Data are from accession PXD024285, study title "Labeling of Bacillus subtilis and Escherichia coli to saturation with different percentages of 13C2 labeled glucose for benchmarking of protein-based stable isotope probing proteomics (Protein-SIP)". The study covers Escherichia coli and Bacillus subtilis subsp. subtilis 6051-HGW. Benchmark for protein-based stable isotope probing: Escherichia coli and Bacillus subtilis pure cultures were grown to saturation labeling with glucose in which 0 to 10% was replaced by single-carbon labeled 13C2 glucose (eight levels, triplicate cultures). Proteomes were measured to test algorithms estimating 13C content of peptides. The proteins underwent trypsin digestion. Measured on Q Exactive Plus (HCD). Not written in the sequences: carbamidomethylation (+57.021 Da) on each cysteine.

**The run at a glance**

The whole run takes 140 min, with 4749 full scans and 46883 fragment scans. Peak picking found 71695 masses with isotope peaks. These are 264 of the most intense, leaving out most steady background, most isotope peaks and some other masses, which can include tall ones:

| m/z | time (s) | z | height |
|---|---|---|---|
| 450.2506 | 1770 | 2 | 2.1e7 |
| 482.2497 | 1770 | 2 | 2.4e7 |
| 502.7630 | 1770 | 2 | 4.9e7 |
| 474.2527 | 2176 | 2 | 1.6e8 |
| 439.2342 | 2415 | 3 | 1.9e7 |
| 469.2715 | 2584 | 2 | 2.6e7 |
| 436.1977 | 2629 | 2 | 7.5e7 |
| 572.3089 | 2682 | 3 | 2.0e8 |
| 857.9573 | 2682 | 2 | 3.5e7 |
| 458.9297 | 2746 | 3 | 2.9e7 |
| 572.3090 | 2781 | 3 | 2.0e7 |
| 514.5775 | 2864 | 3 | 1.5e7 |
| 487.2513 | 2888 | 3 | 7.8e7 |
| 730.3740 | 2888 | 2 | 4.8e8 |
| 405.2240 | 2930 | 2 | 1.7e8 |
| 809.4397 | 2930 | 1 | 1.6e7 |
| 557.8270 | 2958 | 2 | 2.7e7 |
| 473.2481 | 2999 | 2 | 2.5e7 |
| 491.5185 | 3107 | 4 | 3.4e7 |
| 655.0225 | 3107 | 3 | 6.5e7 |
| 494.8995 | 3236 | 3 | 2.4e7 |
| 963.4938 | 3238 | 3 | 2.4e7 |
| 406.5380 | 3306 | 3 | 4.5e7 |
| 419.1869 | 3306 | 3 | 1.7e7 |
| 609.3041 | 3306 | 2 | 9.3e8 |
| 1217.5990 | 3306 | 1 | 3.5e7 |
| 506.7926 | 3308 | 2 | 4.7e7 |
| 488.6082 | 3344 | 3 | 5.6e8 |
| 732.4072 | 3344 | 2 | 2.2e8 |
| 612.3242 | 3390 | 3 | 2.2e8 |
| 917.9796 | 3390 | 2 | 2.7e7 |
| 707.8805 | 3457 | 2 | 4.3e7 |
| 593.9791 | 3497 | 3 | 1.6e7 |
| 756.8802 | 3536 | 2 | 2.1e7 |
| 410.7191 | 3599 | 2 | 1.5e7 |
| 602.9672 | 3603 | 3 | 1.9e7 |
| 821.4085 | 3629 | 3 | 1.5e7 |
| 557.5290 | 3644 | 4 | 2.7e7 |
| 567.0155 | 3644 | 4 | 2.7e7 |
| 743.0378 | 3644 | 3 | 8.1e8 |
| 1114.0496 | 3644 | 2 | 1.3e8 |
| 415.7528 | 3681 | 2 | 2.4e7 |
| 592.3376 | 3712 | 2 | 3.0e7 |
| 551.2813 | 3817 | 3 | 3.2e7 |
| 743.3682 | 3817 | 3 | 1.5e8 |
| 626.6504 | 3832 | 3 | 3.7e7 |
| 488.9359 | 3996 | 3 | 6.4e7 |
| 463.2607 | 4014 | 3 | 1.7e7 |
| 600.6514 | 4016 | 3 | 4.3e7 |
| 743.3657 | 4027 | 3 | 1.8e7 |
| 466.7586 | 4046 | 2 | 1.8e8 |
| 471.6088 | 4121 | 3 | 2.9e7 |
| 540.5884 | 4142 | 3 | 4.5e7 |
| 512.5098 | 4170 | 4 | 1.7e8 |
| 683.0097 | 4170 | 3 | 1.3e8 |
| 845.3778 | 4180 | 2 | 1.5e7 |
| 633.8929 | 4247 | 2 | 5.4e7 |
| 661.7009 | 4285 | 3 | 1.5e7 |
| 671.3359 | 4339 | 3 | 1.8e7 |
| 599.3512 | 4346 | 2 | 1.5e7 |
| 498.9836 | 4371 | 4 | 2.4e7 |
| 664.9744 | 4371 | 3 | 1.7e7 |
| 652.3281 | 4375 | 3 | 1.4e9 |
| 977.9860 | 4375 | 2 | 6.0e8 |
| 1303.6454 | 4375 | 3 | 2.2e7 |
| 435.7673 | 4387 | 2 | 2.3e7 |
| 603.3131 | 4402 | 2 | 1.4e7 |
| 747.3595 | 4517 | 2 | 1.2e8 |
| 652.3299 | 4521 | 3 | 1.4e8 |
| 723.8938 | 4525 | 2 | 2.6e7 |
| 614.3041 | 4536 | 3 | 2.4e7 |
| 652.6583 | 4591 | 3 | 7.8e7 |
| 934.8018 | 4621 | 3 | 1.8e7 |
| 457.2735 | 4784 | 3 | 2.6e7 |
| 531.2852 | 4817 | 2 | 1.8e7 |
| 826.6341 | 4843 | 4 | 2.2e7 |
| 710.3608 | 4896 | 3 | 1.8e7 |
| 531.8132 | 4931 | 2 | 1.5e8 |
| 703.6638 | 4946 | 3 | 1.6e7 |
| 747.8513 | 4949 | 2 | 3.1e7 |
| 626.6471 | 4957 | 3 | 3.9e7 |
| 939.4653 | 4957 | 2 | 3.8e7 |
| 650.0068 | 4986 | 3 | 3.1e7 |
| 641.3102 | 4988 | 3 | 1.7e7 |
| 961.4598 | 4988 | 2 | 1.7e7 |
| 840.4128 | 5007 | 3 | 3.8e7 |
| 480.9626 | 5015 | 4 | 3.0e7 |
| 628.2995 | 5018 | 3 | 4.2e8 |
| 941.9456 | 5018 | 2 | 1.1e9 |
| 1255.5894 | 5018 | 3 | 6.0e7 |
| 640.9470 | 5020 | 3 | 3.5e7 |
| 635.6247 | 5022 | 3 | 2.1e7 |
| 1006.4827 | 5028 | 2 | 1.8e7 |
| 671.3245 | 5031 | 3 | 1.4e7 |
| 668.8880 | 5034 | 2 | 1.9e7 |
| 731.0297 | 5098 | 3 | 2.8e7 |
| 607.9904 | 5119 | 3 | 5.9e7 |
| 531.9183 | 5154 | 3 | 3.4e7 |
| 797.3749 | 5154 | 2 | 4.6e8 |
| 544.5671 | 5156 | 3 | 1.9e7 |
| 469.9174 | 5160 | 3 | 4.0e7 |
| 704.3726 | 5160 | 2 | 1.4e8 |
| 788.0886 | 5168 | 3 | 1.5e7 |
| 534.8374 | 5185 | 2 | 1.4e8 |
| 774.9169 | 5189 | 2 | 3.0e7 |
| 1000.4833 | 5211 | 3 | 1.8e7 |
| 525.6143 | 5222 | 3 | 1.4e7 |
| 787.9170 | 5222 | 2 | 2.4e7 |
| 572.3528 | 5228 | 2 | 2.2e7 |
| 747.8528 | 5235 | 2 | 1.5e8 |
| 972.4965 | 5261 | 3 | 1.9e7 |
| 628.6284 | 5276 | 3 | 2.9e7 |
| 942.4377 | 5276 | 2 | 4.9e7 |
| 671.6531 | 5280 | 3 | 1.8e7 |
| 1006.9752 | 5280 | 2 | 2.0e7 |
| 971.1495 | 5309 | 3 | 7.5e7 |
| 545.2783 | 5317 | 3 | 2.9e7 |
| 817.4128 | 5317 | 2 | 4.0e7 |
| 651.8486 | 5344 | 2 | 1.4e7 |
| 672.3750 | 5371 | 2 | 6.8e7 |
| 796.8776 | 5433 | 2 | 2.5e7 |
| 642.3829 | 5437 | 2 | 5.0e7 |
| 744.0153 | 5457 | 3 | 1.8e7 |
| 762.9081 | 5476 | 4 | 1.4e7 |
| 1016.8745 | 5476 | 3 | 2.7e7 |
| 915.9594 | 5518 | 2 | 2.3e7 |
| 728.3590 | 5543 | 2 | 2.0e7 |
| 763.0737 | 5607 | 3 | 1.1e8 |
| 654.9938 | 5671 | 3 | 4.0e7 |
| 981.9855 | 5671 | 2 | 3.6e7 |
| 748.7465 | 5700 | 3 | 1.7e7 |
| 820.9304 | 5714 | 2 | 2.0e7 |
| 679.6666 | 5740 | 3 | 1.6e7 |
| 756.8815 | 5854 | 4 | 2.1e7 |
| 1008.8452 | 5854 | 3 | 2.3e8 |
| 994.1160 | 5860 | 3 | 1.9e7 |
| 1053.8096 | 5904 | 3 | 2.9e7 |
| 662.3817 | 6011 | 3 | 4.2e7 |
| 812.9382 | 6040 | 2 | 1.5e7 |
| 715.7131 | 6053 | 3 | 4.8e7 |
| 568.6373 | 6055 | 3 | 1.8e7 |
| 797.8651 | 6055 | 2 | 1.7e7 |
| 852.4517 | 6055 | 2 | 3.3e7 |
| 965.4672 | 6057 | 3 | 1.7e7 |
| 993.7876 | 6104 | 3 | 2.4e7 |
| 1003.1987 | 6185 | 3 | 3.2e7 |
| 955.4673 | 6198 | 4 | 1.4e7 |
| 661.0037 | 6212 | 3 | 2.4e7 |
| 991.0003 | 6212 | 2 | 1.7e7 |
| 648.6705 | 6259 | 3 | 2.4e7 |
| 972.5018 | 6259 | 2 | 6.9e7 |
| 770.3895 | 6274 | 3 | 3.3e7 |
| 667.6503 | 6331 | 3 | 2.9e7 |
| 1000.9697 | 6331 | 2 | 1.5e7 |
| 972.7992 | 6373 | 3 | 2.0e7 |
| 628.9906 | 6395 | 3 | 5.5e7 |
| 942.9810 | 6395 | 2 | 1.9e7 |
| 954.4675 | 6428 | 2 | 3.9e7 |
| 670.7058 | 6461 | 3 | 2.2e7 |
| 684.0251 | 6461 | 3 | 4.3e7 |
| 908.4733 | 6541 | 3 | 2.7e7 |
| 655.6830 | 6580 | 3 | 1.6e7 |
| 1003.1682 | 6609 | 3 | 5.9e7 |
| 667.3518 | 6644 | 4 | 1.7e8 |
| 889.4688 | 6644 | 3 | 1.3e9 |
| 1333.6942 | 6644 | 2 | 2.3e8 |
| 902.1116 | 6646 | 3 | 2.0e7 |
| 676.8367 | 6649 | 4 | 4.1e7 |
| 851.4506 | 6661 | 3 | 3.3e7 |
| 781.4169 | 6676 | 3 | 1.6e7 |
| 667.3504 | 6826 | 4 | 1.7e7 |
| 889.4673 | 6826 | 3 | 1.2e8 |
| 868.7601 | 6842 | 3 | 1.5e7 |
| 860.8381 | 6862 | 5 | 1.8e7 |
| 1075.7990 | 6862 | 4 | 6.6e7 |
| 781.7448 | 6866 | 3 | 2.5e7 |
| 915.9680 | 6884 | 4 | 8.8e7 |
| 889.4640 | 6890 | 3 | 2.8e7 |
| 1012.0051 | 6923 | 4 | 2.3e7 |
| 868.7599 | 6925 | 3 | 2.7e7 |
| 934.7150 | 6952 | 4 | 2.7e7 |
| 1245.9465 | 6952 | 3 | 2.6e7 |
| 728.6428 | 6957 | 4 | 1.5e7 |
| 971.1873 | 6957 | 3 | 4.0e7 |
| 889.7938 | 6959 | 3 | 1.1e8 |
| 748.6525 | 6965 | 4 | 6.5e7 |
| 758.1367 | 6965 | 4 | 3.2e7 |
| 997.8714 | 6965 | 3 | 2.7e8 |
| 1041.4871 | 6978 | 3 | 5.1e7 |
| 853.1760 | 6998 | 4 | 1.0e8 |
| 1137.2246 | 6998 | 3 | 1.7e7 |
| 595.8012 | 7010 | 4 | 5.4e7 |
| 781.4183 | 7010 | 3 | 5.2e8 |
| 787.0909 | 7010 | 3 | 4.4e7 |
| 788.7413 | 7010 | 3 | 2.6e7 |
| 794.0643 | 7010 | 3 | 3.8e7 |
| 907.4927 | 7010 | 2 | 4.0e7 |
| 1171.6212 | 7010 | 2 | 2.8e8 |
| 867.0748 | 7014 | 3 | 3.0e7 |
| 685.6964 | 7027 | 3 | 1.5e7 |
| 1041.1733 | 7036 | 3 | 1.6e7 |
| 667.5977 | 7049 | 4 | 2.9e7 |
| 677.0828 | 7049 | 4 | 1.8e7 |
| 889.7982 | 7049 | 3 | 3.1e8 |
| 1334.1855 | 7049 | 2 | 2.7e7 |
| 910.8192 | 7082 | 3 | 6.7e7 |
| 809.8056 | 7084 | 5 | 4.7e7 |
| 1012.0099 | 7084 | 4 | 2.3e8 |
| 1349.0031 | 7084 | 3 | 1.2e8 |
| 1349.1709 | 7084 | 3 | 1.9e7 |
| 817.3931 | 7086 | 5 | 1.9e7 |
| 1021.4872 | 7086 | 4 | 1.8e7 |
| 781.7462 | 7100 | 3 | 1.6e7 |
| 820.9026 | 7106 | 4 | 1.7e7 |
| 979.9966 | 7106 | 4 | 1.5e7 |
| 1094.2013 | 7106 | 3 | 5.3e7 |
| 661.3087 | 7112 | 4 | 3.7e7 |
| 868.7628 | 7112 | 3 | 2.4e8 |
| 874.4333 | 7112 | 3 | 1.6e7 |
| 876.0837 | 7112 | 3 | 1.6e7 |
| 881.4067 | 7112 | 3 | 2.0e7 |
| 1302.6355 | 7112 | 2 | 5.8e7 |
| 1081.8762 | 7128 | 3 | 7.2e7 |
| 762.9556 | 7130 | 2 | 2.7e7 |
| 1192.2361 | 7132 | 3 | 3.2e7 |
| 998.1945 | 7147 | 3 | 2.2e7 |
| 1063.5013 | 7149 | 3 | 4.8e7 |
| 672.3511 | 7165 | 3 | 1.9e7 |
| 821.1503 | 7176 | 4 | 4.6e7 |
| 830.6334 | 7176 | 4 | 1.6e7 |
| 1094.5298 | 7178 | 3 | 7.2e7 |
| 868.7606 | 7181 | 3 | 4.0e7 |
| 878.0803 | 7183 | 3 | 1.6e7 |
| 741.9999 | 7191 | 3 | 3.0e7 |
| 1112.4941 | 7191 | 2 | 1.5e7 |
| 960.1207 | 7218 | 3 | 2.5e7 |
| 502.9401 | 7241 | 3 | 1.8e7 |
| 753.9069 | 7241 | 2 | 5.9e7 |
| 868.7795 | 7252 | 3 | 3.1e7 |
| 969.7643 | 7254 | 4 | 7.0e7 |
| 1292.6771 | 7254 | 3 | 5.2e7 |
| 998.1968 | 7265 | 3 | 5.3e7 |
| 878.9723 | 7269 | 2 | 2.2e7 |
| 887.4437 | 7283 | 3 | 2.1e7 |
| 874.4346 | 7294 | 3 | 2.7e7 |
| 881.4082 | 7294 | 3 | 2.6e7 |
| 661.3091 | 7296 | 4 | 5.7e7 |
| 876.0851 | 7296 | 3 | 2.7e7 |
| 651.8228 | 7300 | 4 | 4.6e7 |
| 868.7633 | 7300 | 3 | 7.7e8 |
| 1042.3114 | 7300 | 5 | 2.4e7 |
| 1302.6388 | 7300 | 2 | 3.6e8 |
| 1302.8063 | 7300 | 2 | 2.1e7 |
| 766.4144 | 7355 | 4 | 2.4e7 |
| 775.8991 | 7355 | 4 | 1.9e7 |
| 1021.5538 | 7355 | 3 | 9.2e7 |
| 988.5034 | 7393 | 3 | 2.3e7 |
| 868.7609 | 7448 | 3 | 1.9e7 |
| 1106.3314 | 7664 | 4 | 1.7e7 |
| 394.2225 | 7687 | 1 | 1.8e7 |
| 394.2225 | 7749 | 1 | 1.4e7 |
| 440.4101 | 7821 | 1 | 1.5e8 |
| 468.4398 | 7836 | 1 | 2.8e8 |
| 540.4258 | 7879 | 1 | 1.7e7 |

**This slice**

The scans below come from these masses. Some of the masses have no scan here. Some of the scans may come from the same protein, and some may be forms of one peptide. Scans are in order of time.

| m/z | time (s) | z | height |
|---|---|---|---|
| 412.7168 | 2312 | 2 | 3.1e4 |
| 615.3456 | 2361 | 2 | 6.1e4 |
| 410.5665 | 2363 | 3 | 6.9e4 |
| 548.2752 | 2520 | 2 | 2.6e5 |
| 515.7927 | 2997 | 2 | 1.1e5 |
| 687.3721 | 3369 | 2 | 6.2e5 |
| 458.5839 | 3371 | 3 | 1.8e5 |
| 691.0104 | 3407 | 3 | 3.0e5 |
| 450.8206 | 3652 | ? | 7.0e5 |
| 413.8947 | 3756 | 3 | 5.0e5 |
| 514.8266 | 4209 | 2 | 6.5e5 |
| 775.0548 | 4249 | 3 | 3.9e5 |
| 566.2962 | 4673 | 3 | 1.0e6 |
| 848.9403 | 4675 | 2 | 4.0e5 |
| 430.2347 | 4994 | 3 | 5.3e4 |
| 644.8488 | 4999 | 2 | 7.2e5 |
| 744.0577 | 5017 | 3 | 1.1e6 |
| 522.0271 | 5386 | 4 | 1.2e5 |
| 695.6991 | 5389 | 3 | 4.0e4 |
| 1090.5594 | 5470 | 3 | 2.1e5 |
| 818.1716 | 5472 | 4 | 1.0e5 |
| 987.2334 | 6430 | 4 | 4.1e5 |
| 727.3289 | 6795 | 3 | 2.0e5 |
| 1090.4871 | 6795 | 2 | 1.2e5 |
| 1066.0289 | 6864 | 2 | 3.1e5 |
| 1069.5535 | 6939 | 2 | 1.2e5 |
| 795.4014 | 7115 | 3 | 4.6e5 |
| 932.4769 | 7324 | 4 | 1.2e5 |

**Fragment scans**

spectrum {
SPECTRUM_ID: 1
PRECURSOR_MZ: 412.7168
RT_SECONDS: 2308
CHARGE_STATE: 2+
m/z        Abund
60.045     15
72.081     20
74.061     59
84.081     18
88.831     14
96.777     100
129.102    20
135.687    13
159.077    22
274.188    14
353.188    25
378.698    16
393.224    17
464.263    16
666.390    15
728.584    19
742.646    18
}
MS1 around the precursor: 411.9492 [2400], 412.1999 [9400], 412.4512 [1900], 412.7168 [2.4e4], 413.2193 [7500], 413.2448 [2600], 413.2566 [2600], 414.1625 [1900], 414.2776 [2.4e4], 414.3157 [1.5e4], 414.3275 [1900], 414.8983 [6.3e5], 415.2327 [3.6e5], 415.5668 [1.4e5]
Fragment annotation: 74.061 [a1], 159.077 [b2], 353.188 [y7-18(2+)], 393.224 [y3], 464.263 [y4]
Candidate peptides:
1. TGTTAFAR	0.90

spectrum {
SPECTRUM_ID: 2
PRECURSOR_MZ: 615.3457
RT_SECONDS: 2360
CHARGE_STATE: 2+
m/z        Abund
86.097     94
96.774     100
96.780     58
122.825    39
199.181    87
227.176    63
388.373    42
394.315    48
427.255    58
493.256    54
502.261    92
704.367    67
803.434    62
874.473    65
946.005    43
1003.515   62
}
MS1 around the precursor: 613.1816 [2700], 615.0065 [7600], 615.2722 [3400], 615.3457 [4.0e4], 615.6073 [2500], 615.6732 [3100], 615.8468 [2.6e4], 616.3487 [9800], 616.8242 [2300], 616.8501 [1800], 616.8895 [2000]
Fragment annotation: 86.097 [imm L/I], 199.181 [a2], 227.176 [b2], 427.255 [b4], 493.256 [y9-18(2+)], 502.261 [y9(2+)], 704.367 [y6], 803.434 [y7], 874.473 [y8], 1003.515 [y9]
Candidate peptides:
1. IIEAVKENASR	0.90

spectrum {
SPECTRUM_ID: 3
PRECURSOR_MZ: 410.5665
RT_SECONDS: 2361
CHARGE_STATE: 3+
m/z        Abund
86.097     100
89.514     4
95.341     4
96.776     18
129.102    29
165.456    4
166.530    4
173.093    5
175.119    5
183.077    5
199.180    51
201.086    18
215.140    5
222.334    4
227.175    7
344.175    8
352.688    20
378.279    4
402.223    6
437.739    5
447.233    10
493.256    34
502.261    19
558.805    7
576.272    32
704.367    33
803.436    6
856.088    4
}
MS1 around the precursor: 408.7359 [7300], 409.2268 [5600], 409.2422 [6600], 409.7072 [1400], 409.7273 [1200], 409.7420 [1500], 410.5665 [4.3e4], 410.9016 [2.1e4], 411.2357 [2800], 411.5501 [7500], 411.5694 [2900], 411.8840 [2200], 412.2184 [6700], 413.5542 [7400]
The same neutral mass as scan 2, at another charge and at about the same time. Shared peaks include that scan's b2, y6, y7 and y9(2+).
Fragment annotation: 86.097 [imm L/I], 173.093 [internal EA-28], 175.119 [y1], 183.077 [internal EA-18], 199.180 [a2], 201.086 [internal EA], 227.175 [b2], 344.175 [y6-17(2+)], 352.688 [y6(2+)], 402.223 [y7(2+)], 437.739 [y8(2+)], 447.233 [y4], 493.256 [y9-18(2+)], 502.261 [y9(2+)], 558.805 [y10(2+)], 576.272 [y5], 704.367 [y6], 803.436 [y7]
Candidate peptides:
1. IIEAVKENASR	0.99

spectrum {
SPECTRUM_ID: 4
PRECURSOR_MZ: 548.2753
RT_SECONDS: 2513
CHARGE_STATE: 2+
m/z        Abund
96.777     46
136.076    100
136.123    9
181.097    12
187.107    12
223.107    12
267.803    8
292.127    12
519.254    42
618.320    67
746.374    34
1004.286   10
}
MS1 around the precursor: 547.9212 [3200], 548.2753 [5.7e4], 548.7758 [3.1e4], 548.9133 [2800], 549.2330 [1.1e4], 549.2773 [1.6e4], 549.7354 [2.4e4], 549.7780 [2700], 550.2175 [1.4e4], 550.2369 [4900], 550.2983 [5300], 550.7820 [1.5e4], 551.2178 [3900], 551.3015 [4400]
Fragment annotation: 136.076 [imm Y], 187.107 [b2], 292.127 [internal YQ], 519.254 [y4], 618.320 [y5], 746.374 [y6]
Candidate peptides:
1. VSYQVENTR	0.99

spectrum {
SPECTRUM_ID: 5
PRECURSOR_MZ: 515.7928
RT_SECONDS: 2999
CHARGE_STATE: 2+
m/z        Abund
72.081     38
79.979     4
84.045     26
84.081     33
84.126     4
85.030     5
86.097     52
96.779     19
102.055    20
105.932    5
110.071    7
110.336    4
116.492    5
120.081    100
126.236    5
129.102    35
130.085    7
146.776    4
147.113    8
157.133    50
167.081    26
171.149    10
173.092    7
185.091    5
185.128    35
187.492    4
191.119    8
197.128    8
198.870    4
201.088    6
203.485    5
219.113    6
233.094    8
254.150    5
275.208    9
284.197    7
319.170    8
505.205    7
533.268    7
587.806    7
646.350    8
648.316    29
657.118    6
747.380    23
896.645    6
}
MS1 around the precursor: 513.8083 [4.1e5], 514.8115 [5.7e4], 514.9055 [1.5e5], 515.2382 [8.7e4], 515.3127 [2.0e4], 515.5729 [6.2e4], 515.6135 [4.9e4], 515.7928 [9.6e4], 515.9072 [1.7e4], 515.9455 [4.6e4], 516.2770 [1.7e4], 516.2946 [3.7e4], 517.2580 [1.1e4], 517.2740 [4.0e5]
Fragment annotation: 72.081 [imm V], 84.045 [imm E-18], 84.081 [imm K-17], 86.097 [imm L/I], 102.055 [imm E], 129.102 [y1-18], 130.085 [y1-17], 147.113 [y1], 157.133 [a2], 185.128 [b2], 284.197 [b3], 648.316 [y6], 747.380 [y7]
Candidate peptides:
1. ALVVEAETAK	0.90

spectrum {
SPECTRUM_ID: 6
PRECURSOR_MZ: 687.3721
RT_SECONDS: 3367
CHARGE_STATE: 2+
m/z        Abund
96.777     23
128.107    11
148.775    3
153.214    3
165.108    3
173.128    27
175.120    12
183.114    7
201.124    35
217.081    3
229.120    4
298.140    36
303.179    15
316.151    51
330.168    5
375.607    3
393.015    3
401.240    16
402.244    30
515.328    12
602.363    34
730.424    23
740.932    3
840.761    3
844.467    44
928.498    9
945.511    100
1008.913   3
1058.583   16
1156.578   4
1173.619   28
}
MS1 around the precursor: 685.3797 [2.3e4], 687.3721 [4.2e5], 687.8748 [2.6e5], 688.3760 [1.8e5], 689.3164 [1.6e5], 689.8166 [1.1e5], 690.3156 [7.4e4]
Fragment annotation: 173.128 [a2], 175.120 [y1], 183.114 [b2-18], 201.124 [b2], 217.081 [internal TD], 229.120 [internal DI], 298.140 [b3-18], 303.179 [y2], 316.151 [b3], 330.168 [internal TDI], 402.244 [y3], 515.328 [y4], 602.363 [y5], 730.424 [y6], 844.467 [y7], 928.498 [y8-17], 945.511 [y8], 1058.583 [y9], 1156.578 [y10-17], 1173.619 [y10]
Candidate peptides:
1. VTDITNQSIVQR	0.99

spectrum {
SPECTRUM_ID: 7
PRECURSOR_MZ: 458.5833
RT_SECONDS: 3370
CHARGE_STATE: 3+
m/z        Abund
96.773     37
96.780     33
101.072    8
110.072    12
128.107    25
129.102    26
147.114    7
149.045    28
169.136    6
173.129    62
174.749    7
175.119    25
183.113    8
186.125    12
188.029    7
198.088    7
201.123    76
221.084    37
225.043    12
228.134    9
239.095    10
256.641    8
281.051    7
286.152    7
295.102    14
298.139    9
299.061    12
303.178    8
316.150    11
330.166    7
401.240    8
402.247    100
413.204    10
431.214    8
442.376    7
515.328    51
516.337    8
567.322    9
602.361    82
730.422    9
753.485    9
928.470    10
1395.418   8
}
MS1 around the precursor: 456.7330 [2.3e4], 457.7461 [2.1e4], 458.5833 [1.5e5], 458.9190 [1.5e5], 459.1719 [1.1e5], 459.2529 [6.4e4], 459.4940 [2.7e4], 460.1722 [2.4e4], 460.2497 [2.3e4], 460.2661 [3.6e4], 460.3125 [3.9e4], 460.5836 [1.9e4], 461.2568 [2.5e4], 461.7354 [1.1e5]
The same neutral mass as scan 6, in a different charge state and at about the same time. Shared peaks include that scan's b2, b3, y1, y2, y3, y4, y5 and y6.
Fragment annotation: 101.072 [imm Q], 173.129 [a2], 175.119 [y1], 183.113 [b2-18], 201.123 [b2], 228.134 [internal VQ], 286.152 [y2-17], 298.139 [b3-18], 303.178 [y2], 316.150 [b3], 330.166 [internal TDI], 402.247 [y3], 431.214 [internal TDIT], 515.328 [y4], 602.361 [y5], 730.422 [y6]
Candidate peptides:
1. VTDITNQSIVQR	0.99

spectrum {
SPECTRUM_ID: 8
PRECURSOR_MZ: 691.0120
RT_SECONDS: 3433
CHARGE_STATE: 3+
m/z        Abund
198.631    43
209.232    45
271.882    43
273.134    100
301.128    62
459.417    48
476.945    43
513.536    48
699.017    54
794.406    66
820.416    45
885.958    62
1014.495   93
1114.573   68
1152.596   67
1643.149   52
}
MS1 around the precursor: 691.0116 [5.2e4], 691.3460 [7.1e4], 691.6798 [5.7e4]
Fragment annotation: 273.134 [a2], 301.128 [b2], 820.416 [y8], 885.958 [y17(2+)], 1014.495 [y10], 1114.573 [b10]
Candidate peptides:
1. HYNIESITVGHTETAGVSR	0.60

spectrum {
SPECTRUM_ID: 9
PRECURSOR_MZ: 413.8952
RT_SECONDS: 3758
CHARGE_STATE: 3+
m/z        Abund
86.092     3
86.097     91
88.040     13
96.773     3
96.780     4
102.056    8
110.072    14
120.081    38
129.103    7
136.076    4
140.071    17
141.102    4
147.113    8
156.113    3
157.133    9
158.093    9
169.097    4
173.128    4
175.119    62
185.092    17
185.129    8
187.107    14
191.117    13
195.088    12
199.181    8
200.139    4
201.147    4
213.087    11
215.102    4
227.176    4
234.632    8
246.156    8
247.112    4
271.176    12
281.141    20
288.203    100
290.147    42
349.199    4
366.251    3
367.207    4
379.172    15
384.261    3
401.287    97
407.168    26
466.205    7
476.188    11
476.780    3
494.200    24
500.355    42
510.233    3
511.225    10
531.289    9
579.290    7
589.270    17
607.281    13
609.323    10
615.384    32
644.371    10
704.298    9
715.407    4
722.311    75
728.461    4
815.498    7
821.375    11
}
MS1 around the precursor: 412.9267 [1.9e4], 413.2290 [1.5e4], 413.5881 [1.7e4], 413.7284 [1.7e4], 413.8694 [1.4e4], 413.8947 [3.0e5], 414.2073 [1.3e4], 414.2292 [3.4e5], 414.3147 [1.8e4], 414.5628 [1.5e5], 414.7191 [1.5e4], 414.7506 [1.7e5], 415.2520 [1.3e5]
Fragment annotation: 86.097 [imm L/I], 88.040 [imm D], 102.056 [a1], 110.072 [imm H], 158.093 [y1-17], 175.119 [y1], 187.107 [internal DV-28], 195.088 [internal GH], 199.181 [internal LL-28], 201.147 [y3(2+)], 213.087 [b2-18], 215.102 [internal DV], 227.176 [internal LL], 271.176 [y2-17], 288.203 [y2], 384.261 [y3-17], 401.287 [y3], 407.168 [b4-18], 476.780 [y8(2+)], 494.200 [b5-18], 500.355 [y4], 607.281 [b6-18], 615.384 [y5], 722.311 [b7-18], 728.461 [y6], 815.498 [y7], 821.375 [b8-18]
Candidate peptides:
1. ETGHSIDVLLR	0.99

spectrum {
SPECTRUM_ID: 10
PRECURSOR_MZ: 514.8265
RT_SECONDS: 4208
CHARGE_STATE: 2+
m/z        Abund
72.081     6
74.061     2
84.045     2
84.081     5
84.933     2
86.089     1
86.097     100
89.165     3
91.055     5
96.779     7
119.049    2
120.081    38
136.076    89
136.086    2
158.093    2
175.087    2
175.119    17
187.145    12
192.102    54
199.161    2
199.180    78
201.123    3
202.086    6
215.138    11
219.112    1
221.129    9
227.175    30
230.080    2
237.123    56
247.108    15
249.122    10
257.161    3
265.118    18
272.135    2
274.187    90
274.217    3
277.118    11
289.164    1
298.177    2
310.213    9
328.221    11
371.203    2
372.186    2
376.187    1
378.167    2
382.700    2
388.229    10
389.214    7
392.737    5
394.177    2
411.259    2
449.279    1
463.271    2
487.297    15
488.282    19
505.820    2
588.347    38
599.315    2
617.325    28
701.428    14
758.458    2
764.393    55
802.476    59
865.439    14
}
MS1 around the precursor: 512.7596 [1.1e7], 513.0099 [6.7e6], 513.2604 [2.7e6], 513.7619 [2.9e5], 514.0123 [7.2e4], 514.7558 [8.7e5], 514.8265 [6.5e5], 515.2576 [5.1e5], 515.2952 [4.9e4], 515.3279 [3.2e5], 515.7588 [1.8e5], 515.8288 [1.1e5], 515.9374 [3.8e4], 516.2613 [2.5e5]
Fragment annotation: 72.081 [imm V], 74.061 [imm T], 86.097 [imm L/I], 158.093 [y1-17], 175.119 [y1], 199.180 [a2], 227.175 [b2], 272.135 [y2-17], 289.164 [y2], 310.213 [b3-18], 328.221 [b3], 371.203 [y3-17], 388.229 [y3], 392.737 [y7-18(2+)], 449.279 [y8-18(2+)], 487.297 [y4], 505.820 [parent-18(2+)], 588.347 [y5], 701.428 [y6], 802.476 [y7]
Candidate peptides:
1. IITLTVVNR	0.99
Likely also present: YTFEVDVR, 2+, precursor 514.76. Ions: 265.118 [b2], 274.187 [y2], 389.214 [y3], 488.282 [y4], 617.325 [y5], 764.393 [y6], 865.439 [y7]

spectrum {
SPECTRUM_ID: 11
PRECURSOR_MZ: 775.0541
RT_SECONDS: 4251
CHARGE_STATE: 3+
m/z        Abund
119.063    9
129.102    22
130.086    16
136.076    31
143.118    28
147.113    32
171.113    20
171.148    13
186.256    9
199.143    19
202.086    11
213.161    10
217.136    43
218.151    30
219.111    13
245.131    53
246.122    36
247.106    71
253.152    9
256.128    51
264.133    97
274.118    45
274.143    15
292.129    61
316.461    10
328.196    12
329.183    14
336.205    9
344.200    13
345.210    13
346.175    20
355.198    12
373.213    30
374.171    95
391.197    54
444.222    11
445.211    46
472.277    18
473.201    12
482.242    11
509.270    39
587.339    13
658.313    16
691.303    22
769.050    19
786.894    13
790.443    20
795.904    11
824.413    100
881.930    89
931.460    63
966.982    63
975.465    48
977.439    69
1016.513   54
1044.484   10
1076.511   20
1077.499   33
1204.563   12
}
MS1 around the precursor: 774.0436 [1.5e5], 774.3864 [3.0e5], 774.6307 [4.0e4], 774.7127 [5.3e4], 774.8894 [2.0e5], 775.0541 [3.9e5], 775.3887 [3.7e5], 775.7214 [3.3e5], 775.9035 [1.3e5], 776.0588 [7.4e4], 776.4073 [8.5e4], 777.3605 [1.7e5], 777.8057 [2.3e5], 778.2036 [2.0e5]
Fragment annotation: 129.102 [y1-18], 130.086 [y1-17], 136.076 [imm Y], 143.118 [internal VA-28], 147.113 [y1], 171.113 [internal VA], 218.151 [y2], 264.133 [a2], 274.118 [b2-18], 292.129 [b2], 328.196 [y3-18], 329.183 [y3-17], 374.171 [b3-17], 391.197 [b3], 444.222 [b4-18], 445.211 [b4-17], 509.270 [y4], 587.339 [y10(2+)], 658.313 [b6-18], 769.050 [parent-18(3+)], 786.894 [y14-18(2+)], 790.443 [y7], 795.904 [y14(2+)], 824.413 [y15(2+)], 881.930 [y16(2+)], 931.460 [y17(2+)], 966.982 [y18(2+)], 1016.513 [y19(2+)]
Candidate peptides:
1. QYVAVDGGMNDNIRPALYQAK	0.99

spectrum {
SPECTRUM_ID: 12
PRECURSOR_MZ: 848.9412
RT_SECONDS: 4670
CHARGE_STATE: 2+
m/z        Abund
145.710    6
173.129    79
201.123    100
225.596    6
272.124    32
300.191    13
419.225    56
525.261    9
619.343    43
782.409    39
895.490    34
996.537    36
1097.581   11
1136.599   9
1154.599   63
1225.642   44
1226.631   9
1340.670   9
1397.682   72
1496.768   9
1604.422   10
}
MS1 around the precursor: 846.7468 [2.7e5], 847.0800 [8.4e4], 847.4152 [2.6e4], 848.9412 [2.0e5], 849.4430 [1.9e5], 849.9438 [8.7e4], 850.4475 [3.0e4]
Fragment annotation: 173.129 [a2], 201.123 [b2], 272.124 [internal VGD], 300.191 [b3], 419.225 [y4], 525.261 [b6-18], 619.343 [y6], 782.409 [y7], 895.490 [y8], 996.537 [y9], 1097.581 [y10], 1136.599 [y11-18], 1154.599 [y11], 1225.642 [y12], 1340.670 [y13], 1397.682 [y14], 1496.768 [y15]
Candidate peptides:
1. SLVGDAGTTLYTVGSQK	0.99

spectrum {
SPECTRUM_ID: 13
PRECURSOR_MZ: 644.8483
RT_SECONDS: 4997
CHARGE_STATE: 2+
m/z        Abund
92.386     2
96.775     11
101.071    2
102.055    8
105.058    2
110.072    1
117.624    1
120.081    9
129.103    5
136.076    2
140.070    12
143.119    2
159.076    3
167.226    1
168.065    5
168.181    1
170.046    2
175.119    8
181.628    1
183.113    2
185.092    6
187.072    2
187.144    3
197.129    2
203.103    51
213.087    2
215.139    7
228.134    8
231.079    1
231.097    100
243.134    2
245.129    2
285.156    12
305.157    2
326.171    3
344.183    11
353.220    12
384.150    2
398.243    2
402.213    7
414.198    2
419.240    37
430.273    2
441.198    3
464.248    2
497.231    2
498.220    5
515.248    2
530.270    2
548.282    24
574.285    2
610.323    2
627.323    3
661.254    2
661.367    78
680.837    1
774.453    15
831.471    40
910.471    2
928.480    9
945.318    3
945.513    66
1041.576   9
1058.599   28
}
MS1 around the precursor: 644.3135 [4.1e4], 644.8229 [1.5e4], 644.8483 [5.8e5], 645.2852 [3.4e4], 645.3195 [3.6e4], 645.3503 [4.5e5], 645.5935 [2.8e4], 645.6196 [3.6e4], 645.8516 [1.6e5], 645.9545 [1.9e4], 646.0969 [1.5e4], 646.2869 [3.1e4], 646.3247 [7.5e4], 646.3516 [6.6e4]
Fragment annotation: 102.055 [imm E], 120.081 [imm F], 175.119 [y1], 203.103 [a2], 213.087 [b2-18], 215.139 [internal EI-28], 228.134 [internal IN], 231.097 [b2], 243.134 [internal EI], 245.129 [internal PF], 285.156 [internal ING], 305.157 [y2-17], 326.171 [b3-18], 344.183 [b3], 398.243 [internal INGI], 402.213 [y3-17], 414.198 [internal EING], 419.240 [y3], 441.198 [b4-17], 497.231 [b5-18], 498.220 [b5-17], 515.248 [b5], 530.270 [y4-18], 548.282 [y4], 610.323 [b6-18], 661.367 [y5], 774.453 [y6], 831.471 [y7], 928.480 [y8-17], 945.513 [y8], 1041.576 [y9-17], 1058.599 [y9]
Candidate peptides:
1. TEINGIIEPFR	0.99

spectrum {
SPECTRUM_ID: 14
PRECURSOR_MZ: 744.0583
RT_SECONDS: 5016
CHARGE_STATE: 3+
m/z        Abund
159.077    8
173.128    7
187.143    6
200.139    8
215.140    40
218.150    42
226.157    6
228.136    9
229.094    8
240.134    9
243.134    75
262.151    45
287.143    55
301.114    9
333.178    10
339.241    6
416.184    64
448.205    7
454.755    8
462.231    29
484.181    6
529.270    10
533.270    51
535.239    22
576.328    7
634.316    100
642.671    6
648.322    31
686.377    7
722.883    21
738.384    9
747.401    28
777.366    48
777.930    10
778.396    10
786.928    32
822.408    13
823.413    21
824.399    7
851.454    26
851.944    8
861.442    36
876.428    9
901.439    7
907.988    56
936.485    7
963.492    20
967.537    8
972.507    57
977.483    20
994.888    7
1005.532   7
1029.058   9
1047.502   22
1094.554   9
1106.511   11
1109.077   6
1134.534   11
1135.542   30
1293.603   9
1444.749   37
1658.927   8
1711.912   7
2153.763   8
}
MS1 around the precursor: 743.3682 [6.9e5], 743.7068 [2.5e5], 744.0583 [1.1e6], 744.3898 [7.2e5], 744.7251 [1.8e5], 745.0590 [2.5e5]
Fragment annotation: 200.139 [y2-18], 218.150 [y2], 226.157 [internal KP], 287.143 [b2], 333.178 [y3], 339.241 [internal PKI], 416.184 [b3], 448.205 [y4], 529.270 [b4], 535.239 [y5], 648.322 [y6], 686.377 [y18(3+)], 722.883 [y13(2+)], 738.384 [parent-17(3+)], 777.366 [y7], 777.930 [y14-18(2+)], 786.928 [y14(2+)], 851.454 [y15(2+)], 876.428 [y8], 907.988 [y16(2+)], 963.492 [y17-18(2+)], 972.507 [y17(2+)], 977.483 [y9], 1029.058 [y18(2+)], 1106.511 [y10], 1444.749 [y13]
Candidate peptides:
1. [+42.0106]-MIEIEKPKIETVEISDDAK	0.99
Likely also present: LEHTINNLSASGENLTAAESR, 3+, precursor 743.03. Ions: 243.134 [b2], 262.151 [y2], 462.231 [y4], 533.270 [y5], 634.316 [y6], 747.401 [y7], 822.408 [b7], 861.442 [y8], 1047.502 [y10], 1134.534 [y11]

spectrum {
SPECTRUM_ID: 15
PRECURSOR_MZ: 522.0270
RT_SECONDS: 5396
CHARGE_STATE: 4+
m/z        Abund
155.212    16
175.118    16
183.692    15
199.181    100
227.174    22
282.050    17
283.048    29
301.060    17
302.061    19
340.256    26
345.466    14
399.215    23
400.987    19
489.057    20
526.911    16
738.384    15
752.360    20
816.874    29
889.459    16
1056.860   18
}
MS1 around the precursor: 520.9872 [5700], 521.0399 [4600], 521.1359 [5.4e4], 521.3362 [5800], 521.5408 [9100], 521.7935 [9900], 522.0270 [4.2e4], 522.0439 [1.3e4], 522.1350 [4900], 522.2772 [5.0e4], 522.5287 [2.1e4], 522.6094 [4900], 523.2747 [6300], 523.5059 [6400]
Fragment annotation: 175.118 [y1], 199.181 [a2], 227.174 [b2], 340.256 [b3], 399.215 [y6(2+)], 752.360 [y12(2+)], 816.874 [y13(2+)], 889.459 [b15-18(2+)]
Candidate peptides:
1. LLLIEDDESLFHEIKDR	0.90

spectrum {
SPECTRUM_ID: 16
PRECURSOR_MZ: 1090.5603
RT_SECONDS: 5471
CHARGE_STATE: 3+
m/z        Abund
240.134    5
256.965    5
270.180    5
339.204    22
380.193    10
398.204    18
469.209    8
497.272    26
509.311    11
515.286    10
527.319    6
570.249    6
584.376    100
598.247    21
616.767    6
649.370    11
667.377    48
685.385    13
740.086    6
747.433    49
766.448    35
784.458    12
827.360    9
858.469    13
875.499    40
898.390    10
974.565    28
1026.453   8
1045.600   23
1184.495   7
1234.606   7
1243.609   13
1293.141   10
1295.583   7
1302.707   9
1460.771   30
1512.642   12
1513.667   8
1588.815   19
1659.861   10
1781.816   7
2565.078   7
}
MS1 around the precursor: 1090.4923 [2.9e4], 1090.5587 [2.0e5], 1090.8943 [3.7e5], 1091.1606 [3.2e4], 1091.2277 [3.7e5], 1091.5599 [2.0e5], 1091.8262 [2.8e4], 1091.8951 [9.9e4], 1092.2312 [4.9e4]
Fragment annotation: 240.134 [b3-18], 270.180 [internal VGL], 339.204 [internal PLQ], 398.204 [b5-18], 497.272 [b6-18], 515.286 [b6], 584.376 [y5], 598.247 [internal PDQQE], 667.377 [b8-18], 685.385 [b8], 747.433 [y6], 766.448 [b9-18], 784.458 [b9], 858.469 [y7-17], 875.499 [y7], 974.565 [y8], 1045.600 [y9], 1234.606 [y23-18(2+)], 1243.609 [y23(2+)], 1293.141 [y24(2+)], 1302.707 [y11], 1460.771 [y13], 1588.815 [y14], 1659.861 [y15]
Candidate peptides:
1. GTVSAVGLVPDQQESAAAQGTEQAVQYPLQVK	0.90

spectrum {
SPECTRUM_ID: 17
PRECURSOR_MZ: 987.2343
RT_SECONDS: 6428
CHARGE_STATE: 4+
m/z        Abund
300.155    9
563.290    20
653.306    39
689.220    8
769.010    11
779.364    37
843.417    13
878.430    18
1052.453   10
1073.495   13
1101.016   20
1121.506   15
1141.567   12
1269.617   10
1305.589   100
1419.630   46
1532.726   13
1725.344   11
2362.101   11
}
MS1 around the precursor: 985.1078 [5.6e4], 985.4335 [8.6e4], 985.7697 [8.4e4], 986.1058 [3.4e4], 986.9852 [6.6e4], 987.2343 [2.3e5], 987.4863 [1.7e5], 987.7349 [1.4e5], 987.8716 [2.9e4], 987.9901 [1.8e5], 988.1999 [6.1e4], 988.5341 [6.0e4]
Fragment annotation: 300.155 [b3], 563.290 [y5], 653.306 [y12(2+)], 779.364 [y7], 843.417 [b8], 878.430 [y8], 1073.495 [b10], 1101.016 [b20(2+)], 1121.506 [y10], 1141.567 [b21-18(2+)], 1305.589 [y12], 1419.630 [y13], 1532.726 [y14]
Candidate peptides:
1. IGEVTDDLTEIKEGLTQDDQVILNPSDQVTDGMEVK isolated at M+1	0.90

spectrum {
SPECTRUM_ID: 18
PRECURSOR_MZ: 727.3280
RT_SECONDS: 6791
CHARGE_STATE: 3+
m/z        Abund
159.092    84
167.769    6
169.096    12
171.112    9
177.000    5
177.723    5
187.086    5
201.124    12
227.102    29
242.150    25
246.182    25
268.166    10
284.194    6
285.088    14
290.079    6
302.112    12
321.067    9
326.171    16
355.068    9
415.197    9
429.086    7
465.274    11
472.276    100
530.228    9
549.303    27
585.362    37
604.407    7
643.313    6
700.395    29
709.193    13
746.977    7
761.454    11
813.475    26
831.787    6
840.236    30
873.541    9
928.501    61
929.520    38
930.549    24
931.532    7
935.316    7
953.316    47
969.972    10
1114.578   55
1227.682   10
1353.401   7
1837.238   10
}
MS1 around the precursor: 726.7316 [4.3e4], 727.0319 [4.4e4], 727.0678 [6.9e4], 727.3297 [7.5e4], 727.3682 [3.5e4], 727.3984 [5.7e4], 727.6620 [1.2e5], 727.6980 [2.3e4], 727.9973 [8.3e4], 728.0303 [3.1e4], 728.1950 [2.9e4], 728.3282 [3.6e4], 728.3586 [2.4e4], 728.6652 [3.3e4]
Fragment annotation: 159.092 [imm W], 227.102 [internal PE], 246.182 [y2], 290.079 [internal CE], 302.112 [internal WD], 321.067 [b2], 326.171 [internal DLP], 415.197 [internal IWD], 472.276 [y4], 530.228 [internal WDID], 585.362 [y5], 700.395 [y6], 709.193 [b6], 813.475 [y7], 840.236 [b7], 928.501 [y8], 935.316 [b8-18], 953.316 [b8], 1114.578 [y9], 1227.682 [y10]
Candidate peptides:
1. CCESGDMLIWDIDLPEVK	0.99

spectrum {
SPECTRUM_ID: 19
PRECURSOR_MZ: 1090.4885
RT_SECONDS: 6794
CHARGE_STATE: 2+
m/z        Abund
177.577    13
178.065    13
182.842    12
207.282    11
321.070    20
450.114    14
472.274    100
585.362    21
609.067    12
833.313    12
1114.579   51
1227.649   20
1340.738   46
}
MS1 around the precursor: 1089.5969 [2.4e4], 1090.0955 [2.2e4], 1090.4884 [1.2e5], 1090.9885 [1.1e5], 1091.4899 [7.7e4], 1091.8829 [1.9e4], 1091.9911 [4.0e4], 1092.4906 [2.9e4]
Same neutral mass as scan 18, in a different charge state and at about the same time. Recurring here: that scan's b2, y4, y5 and y9.
Fragment annotation: 321.070 [b2], 450.114 [b3], 472.274 [y4], 585.362 [y5], 1114.579 [y9], 1227.649 [y10], 1340.738 [y11]
Candidate peptides:
1. CCESGDMLIWDIDLPEVK	0.90

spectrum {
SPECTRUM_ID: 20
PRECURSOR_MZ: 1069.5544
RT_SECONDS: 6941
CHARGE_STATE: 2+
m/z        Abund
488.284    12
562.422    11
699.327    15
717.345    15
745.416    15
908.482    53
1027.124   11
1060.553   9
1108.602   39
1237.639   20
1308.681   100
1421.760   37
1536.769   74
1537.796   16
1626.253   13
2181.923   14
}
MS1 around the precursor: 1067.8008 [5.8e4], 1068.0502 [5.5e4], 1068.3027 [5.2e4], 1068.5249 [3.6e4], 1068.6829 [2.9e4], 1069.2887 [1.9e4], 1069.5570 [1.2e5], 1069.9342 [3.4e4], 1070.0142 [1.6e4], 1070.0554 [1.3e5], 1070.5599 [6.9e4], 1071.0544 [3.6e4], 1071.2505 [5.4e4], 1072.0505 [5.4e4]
Fragment annotation: 488.284 [y4], 699.327 [b8-18], 717.345 [b8], 745.416 [y7], 908.482 [y8], 1060.553 [parent-18(2+)], 1108.602 [y10], 1237.639 [y11], 1308.681 [y12], 1421.760 [y13], 1536.769 [y14]
Candidate peptides:
1. IGTSGSVDIAESIYSGLAELR	0.90

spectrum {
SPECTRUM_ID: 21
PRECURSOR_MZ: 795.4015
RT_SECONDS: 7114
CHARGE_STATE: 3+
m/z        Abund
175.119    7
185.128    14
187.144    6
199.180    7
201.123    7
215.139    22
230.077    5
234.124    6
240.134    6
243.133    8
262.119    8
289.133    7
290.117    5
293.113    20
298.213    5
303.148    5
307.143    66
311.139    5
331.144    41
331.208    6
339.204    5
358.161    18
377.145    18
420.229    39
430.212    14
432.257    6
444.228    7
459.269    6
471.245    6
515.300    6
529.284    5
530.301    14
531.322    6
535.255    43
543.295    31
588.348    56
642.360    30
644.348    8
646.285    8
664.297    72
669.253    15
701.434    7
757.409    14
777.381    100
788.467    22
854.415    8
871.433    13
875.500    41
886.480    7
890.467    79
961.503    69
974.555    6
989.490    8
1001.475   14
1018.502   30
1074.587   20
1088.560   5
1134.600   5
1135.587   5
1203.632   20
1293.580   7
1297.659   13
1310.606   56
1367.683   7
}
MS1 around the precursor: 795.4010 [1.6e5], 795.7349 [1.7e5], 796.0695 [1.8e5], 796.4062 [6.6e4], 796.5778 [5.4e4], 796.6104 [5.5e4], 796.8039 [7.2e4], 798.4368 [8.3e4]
Fragment annotation: 185.128 [internal IA], 215.139 [internal EI-28], 230.077 [internal DN], 234.124 [internal NF-28], 243.133 [internal EI], 262.119 [internal NF], 289.133 [y2-18], 290.117 [y2-17], 293.113 [internal YE], 298.213 [internal IAL], 303.148 [a3], 307.143 [y2], 311.139 [internal FY], 331.144 [b3], 358.161 [internal LED], 377.145 [internal DNF], 420.229 [y3], 430.212 [internal GCIV], 444.228 [b4], 471.245 [internal LLED], 515.300 [a5], 529.284 [y9-17(2+)], 535.255 [y4], 543.295 [b5], 642.360 [b6], 646.285 [y5-18], 664.297 [y5], 777.381 [y6], 854.415 [b8-17], 871.433 [b8], 890.467 [y7], 961.503 [y8], 1001.475 [b9-17], 1018.502 [b9], 1074.587 [y9], 1203.632 [y10], 1293.580 [b11-17], 1310.606 [b11]
Candidate peptides:
1. IGCIVVDNFYEIALLEDLCK	0.99

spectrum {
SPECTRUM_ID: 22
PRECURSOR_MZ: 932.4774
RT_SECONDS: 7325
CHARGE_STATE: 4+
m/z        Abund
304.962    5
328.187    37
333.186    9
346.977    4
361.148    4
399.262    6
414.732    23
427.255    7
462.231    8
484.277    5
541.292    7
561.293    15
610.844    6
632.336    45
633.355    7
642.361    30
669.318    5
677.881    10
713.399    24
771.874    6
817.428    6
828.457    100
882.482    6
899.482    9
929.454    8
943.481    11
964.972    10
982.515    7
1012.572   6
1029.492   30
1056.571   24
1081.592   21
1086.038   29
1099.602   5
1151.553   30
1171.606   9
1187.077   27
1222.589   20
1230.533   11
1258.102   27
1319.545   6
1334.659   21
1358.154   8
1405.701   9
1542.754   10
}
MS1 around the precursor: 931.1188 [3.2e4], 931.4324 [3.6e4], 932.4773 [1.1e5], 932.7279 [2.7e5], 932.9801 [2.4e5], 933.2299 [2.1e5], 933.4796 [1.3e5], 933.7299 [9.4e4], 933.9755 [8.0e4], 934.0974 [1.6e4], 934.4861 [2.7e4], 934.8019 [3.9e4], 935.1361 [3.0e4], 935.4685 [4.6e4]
Fragment annotation: 328.187 [b3], 333.186 [y3], 399.262 [a4], 414.732 [y8(2+)], 427.255 [b4], 462.231 [y4], 484.277 [b5], 561.293 [y5], 632.336 [y6], 713.399 [y7-18], 771.874 [y14(2+)], 828.457 [y8], 899.482 [b10], 929.454 [y17(2+)], 943.481 [y9], 964.972 [y18(2+)], 1012.572 [b11], 1029.492 [y19(2+)], 1056.571 [y10], 1081.592 [b12-18], 1086.038 [y20(2+)], 1099.602 [b12], 1151.553 [y21(2+)], 1171.606 [y11], 1187.077 [y22(2+)], 1222.589 [y23(2+)], 1258.102 [y24(2+)], 1334.659 [y12], 1358.154 [y26(2+)], 1405.701 [y13], 1542.754 [y14]
Candidate peptides:
1. VIDVGTGSGILSIAAAMLEAESVHAYDLDPVAVESAR	0.99

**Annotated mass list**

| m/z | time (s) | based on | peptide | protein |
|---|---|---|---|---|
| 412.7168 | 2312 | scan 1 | TGTTAFAR | ilvH |
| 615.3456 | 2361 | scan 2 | IIEAVKENASR | lysA |
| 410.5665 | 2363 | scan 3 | IIEAVKENASR | lysA |
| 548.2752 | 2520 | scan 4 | VSYQVENTR | rpoA |
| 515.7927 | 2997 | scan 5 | ALVVEAETAK | ywlG |
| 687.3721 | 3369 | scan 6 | VTDITNQSIVQR | ilvH |
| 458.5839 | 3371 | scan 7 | VTDITNQSIVQR | ilvH |
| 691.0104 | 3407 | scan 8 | HYNIESITVGHTETAGVSR (uncertain) | ilvH, if the peptide is right |
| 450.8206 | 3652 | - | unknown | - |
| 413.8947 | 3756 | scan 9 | ETGHSIDVLLR | lysA |
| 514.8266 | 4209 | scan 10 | IITLTVVNR | ilvH |
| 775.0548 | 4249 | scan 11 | QYVAVDGGMNDNIRPALYQAK | lysA |
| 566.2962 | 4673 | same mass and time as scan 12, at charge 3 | SLVGDAGTTLYTVGSQK | lysA |
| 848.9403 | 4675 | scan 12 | SLVGDAGTTLYTVGSQK | lysA |
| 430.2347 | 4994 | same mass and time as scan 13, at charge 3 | TEINGIIEPFR | ilvH |
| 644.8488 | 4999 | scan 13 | TEINGIIEPFR | ilvH |
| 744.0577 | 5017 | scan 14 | [+42.0106]-MIEIEKPKIETVEISDDAK | rpoA |
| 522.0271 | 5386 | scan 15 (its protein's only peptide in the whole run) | LLLIEDDESLFHEIKDR | bceR (rests on one peptide) |
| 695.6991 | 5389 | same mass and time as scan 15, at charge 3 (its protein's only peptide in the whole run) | LLLIEDDESLFHEIKDR | bceR (rests on one peptide) |
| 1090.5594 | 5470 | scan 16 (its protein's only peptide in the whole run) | GTVSAVGLVPDQQESAAAQGTEQAVQYPLQVK | yknX (rests on one peptide) |
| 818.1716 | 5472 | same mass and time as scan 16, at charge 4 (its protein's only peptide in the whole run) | GTVSAVGLVPDQQESAAAQGTEQAVQYPLQVK | yknX (rests on one peptide) |
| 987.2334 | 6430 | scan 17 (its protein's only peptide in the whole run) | IGEVTDDLTEIKEGLTQDDQVILNPSDQVTDGMEVK isolated at M+1 | yknX (rests on one peptide) |
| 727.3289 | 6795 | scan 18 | CCESGDMLIWDIDLPEVK | lysA |
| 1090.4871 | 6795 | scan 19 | CCESGDMLIWDIDLPEVK | lysA |
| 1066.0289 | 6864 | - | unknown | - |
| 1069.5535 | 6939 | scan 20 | IGTSGSVDIAESIYSGLAELR | ywlG |
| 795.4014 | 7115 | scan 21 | IGCIVVDNFYEIALLEDLCK | lysA |
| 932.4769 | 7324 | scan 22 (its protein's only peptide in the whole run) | VIDVGTGSGILSIAAAMLEAESVHAYDLDPVAVESAR | prmA (rests on one peptide) |

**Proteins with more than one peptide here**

- Scans 1, 6, 7, 10 and 13: 4 peptides of Acetolactate synthase small subunit (ilvH, P37252). These scans cover residues 4-12, 74-85, 100-110 and 150-157 of its 172 residues. Scan 8 may belong here too.
- Scans 2, 3, 9, 11, 12, 18, 19 and 21: 6 peptides of Diaminopimelate decarboxylase (lysA, P23630). These scans cover residues 125-155, 269-279, 294-310, 317-337 and 360-377 of its 439 residues.
- Scans 4 and 14: 2 peptides of DNA-directed RNA polymerase subunit alpha (rpoA, P20429). These scans cover residues 1-19 and 176-184 of its 314 residues.
- Scans 5 and 20: 2 peptides of UPF0340 protein YwlG (ywlG, P39157). These scans cover residues 41-61 and 79-88 of its 180 residues.
- Scans 16 and 17: 2 peptides of Putative efflux system component YknX (yknX, O31710). These scans cover residues 253-284 and 341-376 of its 377 residues.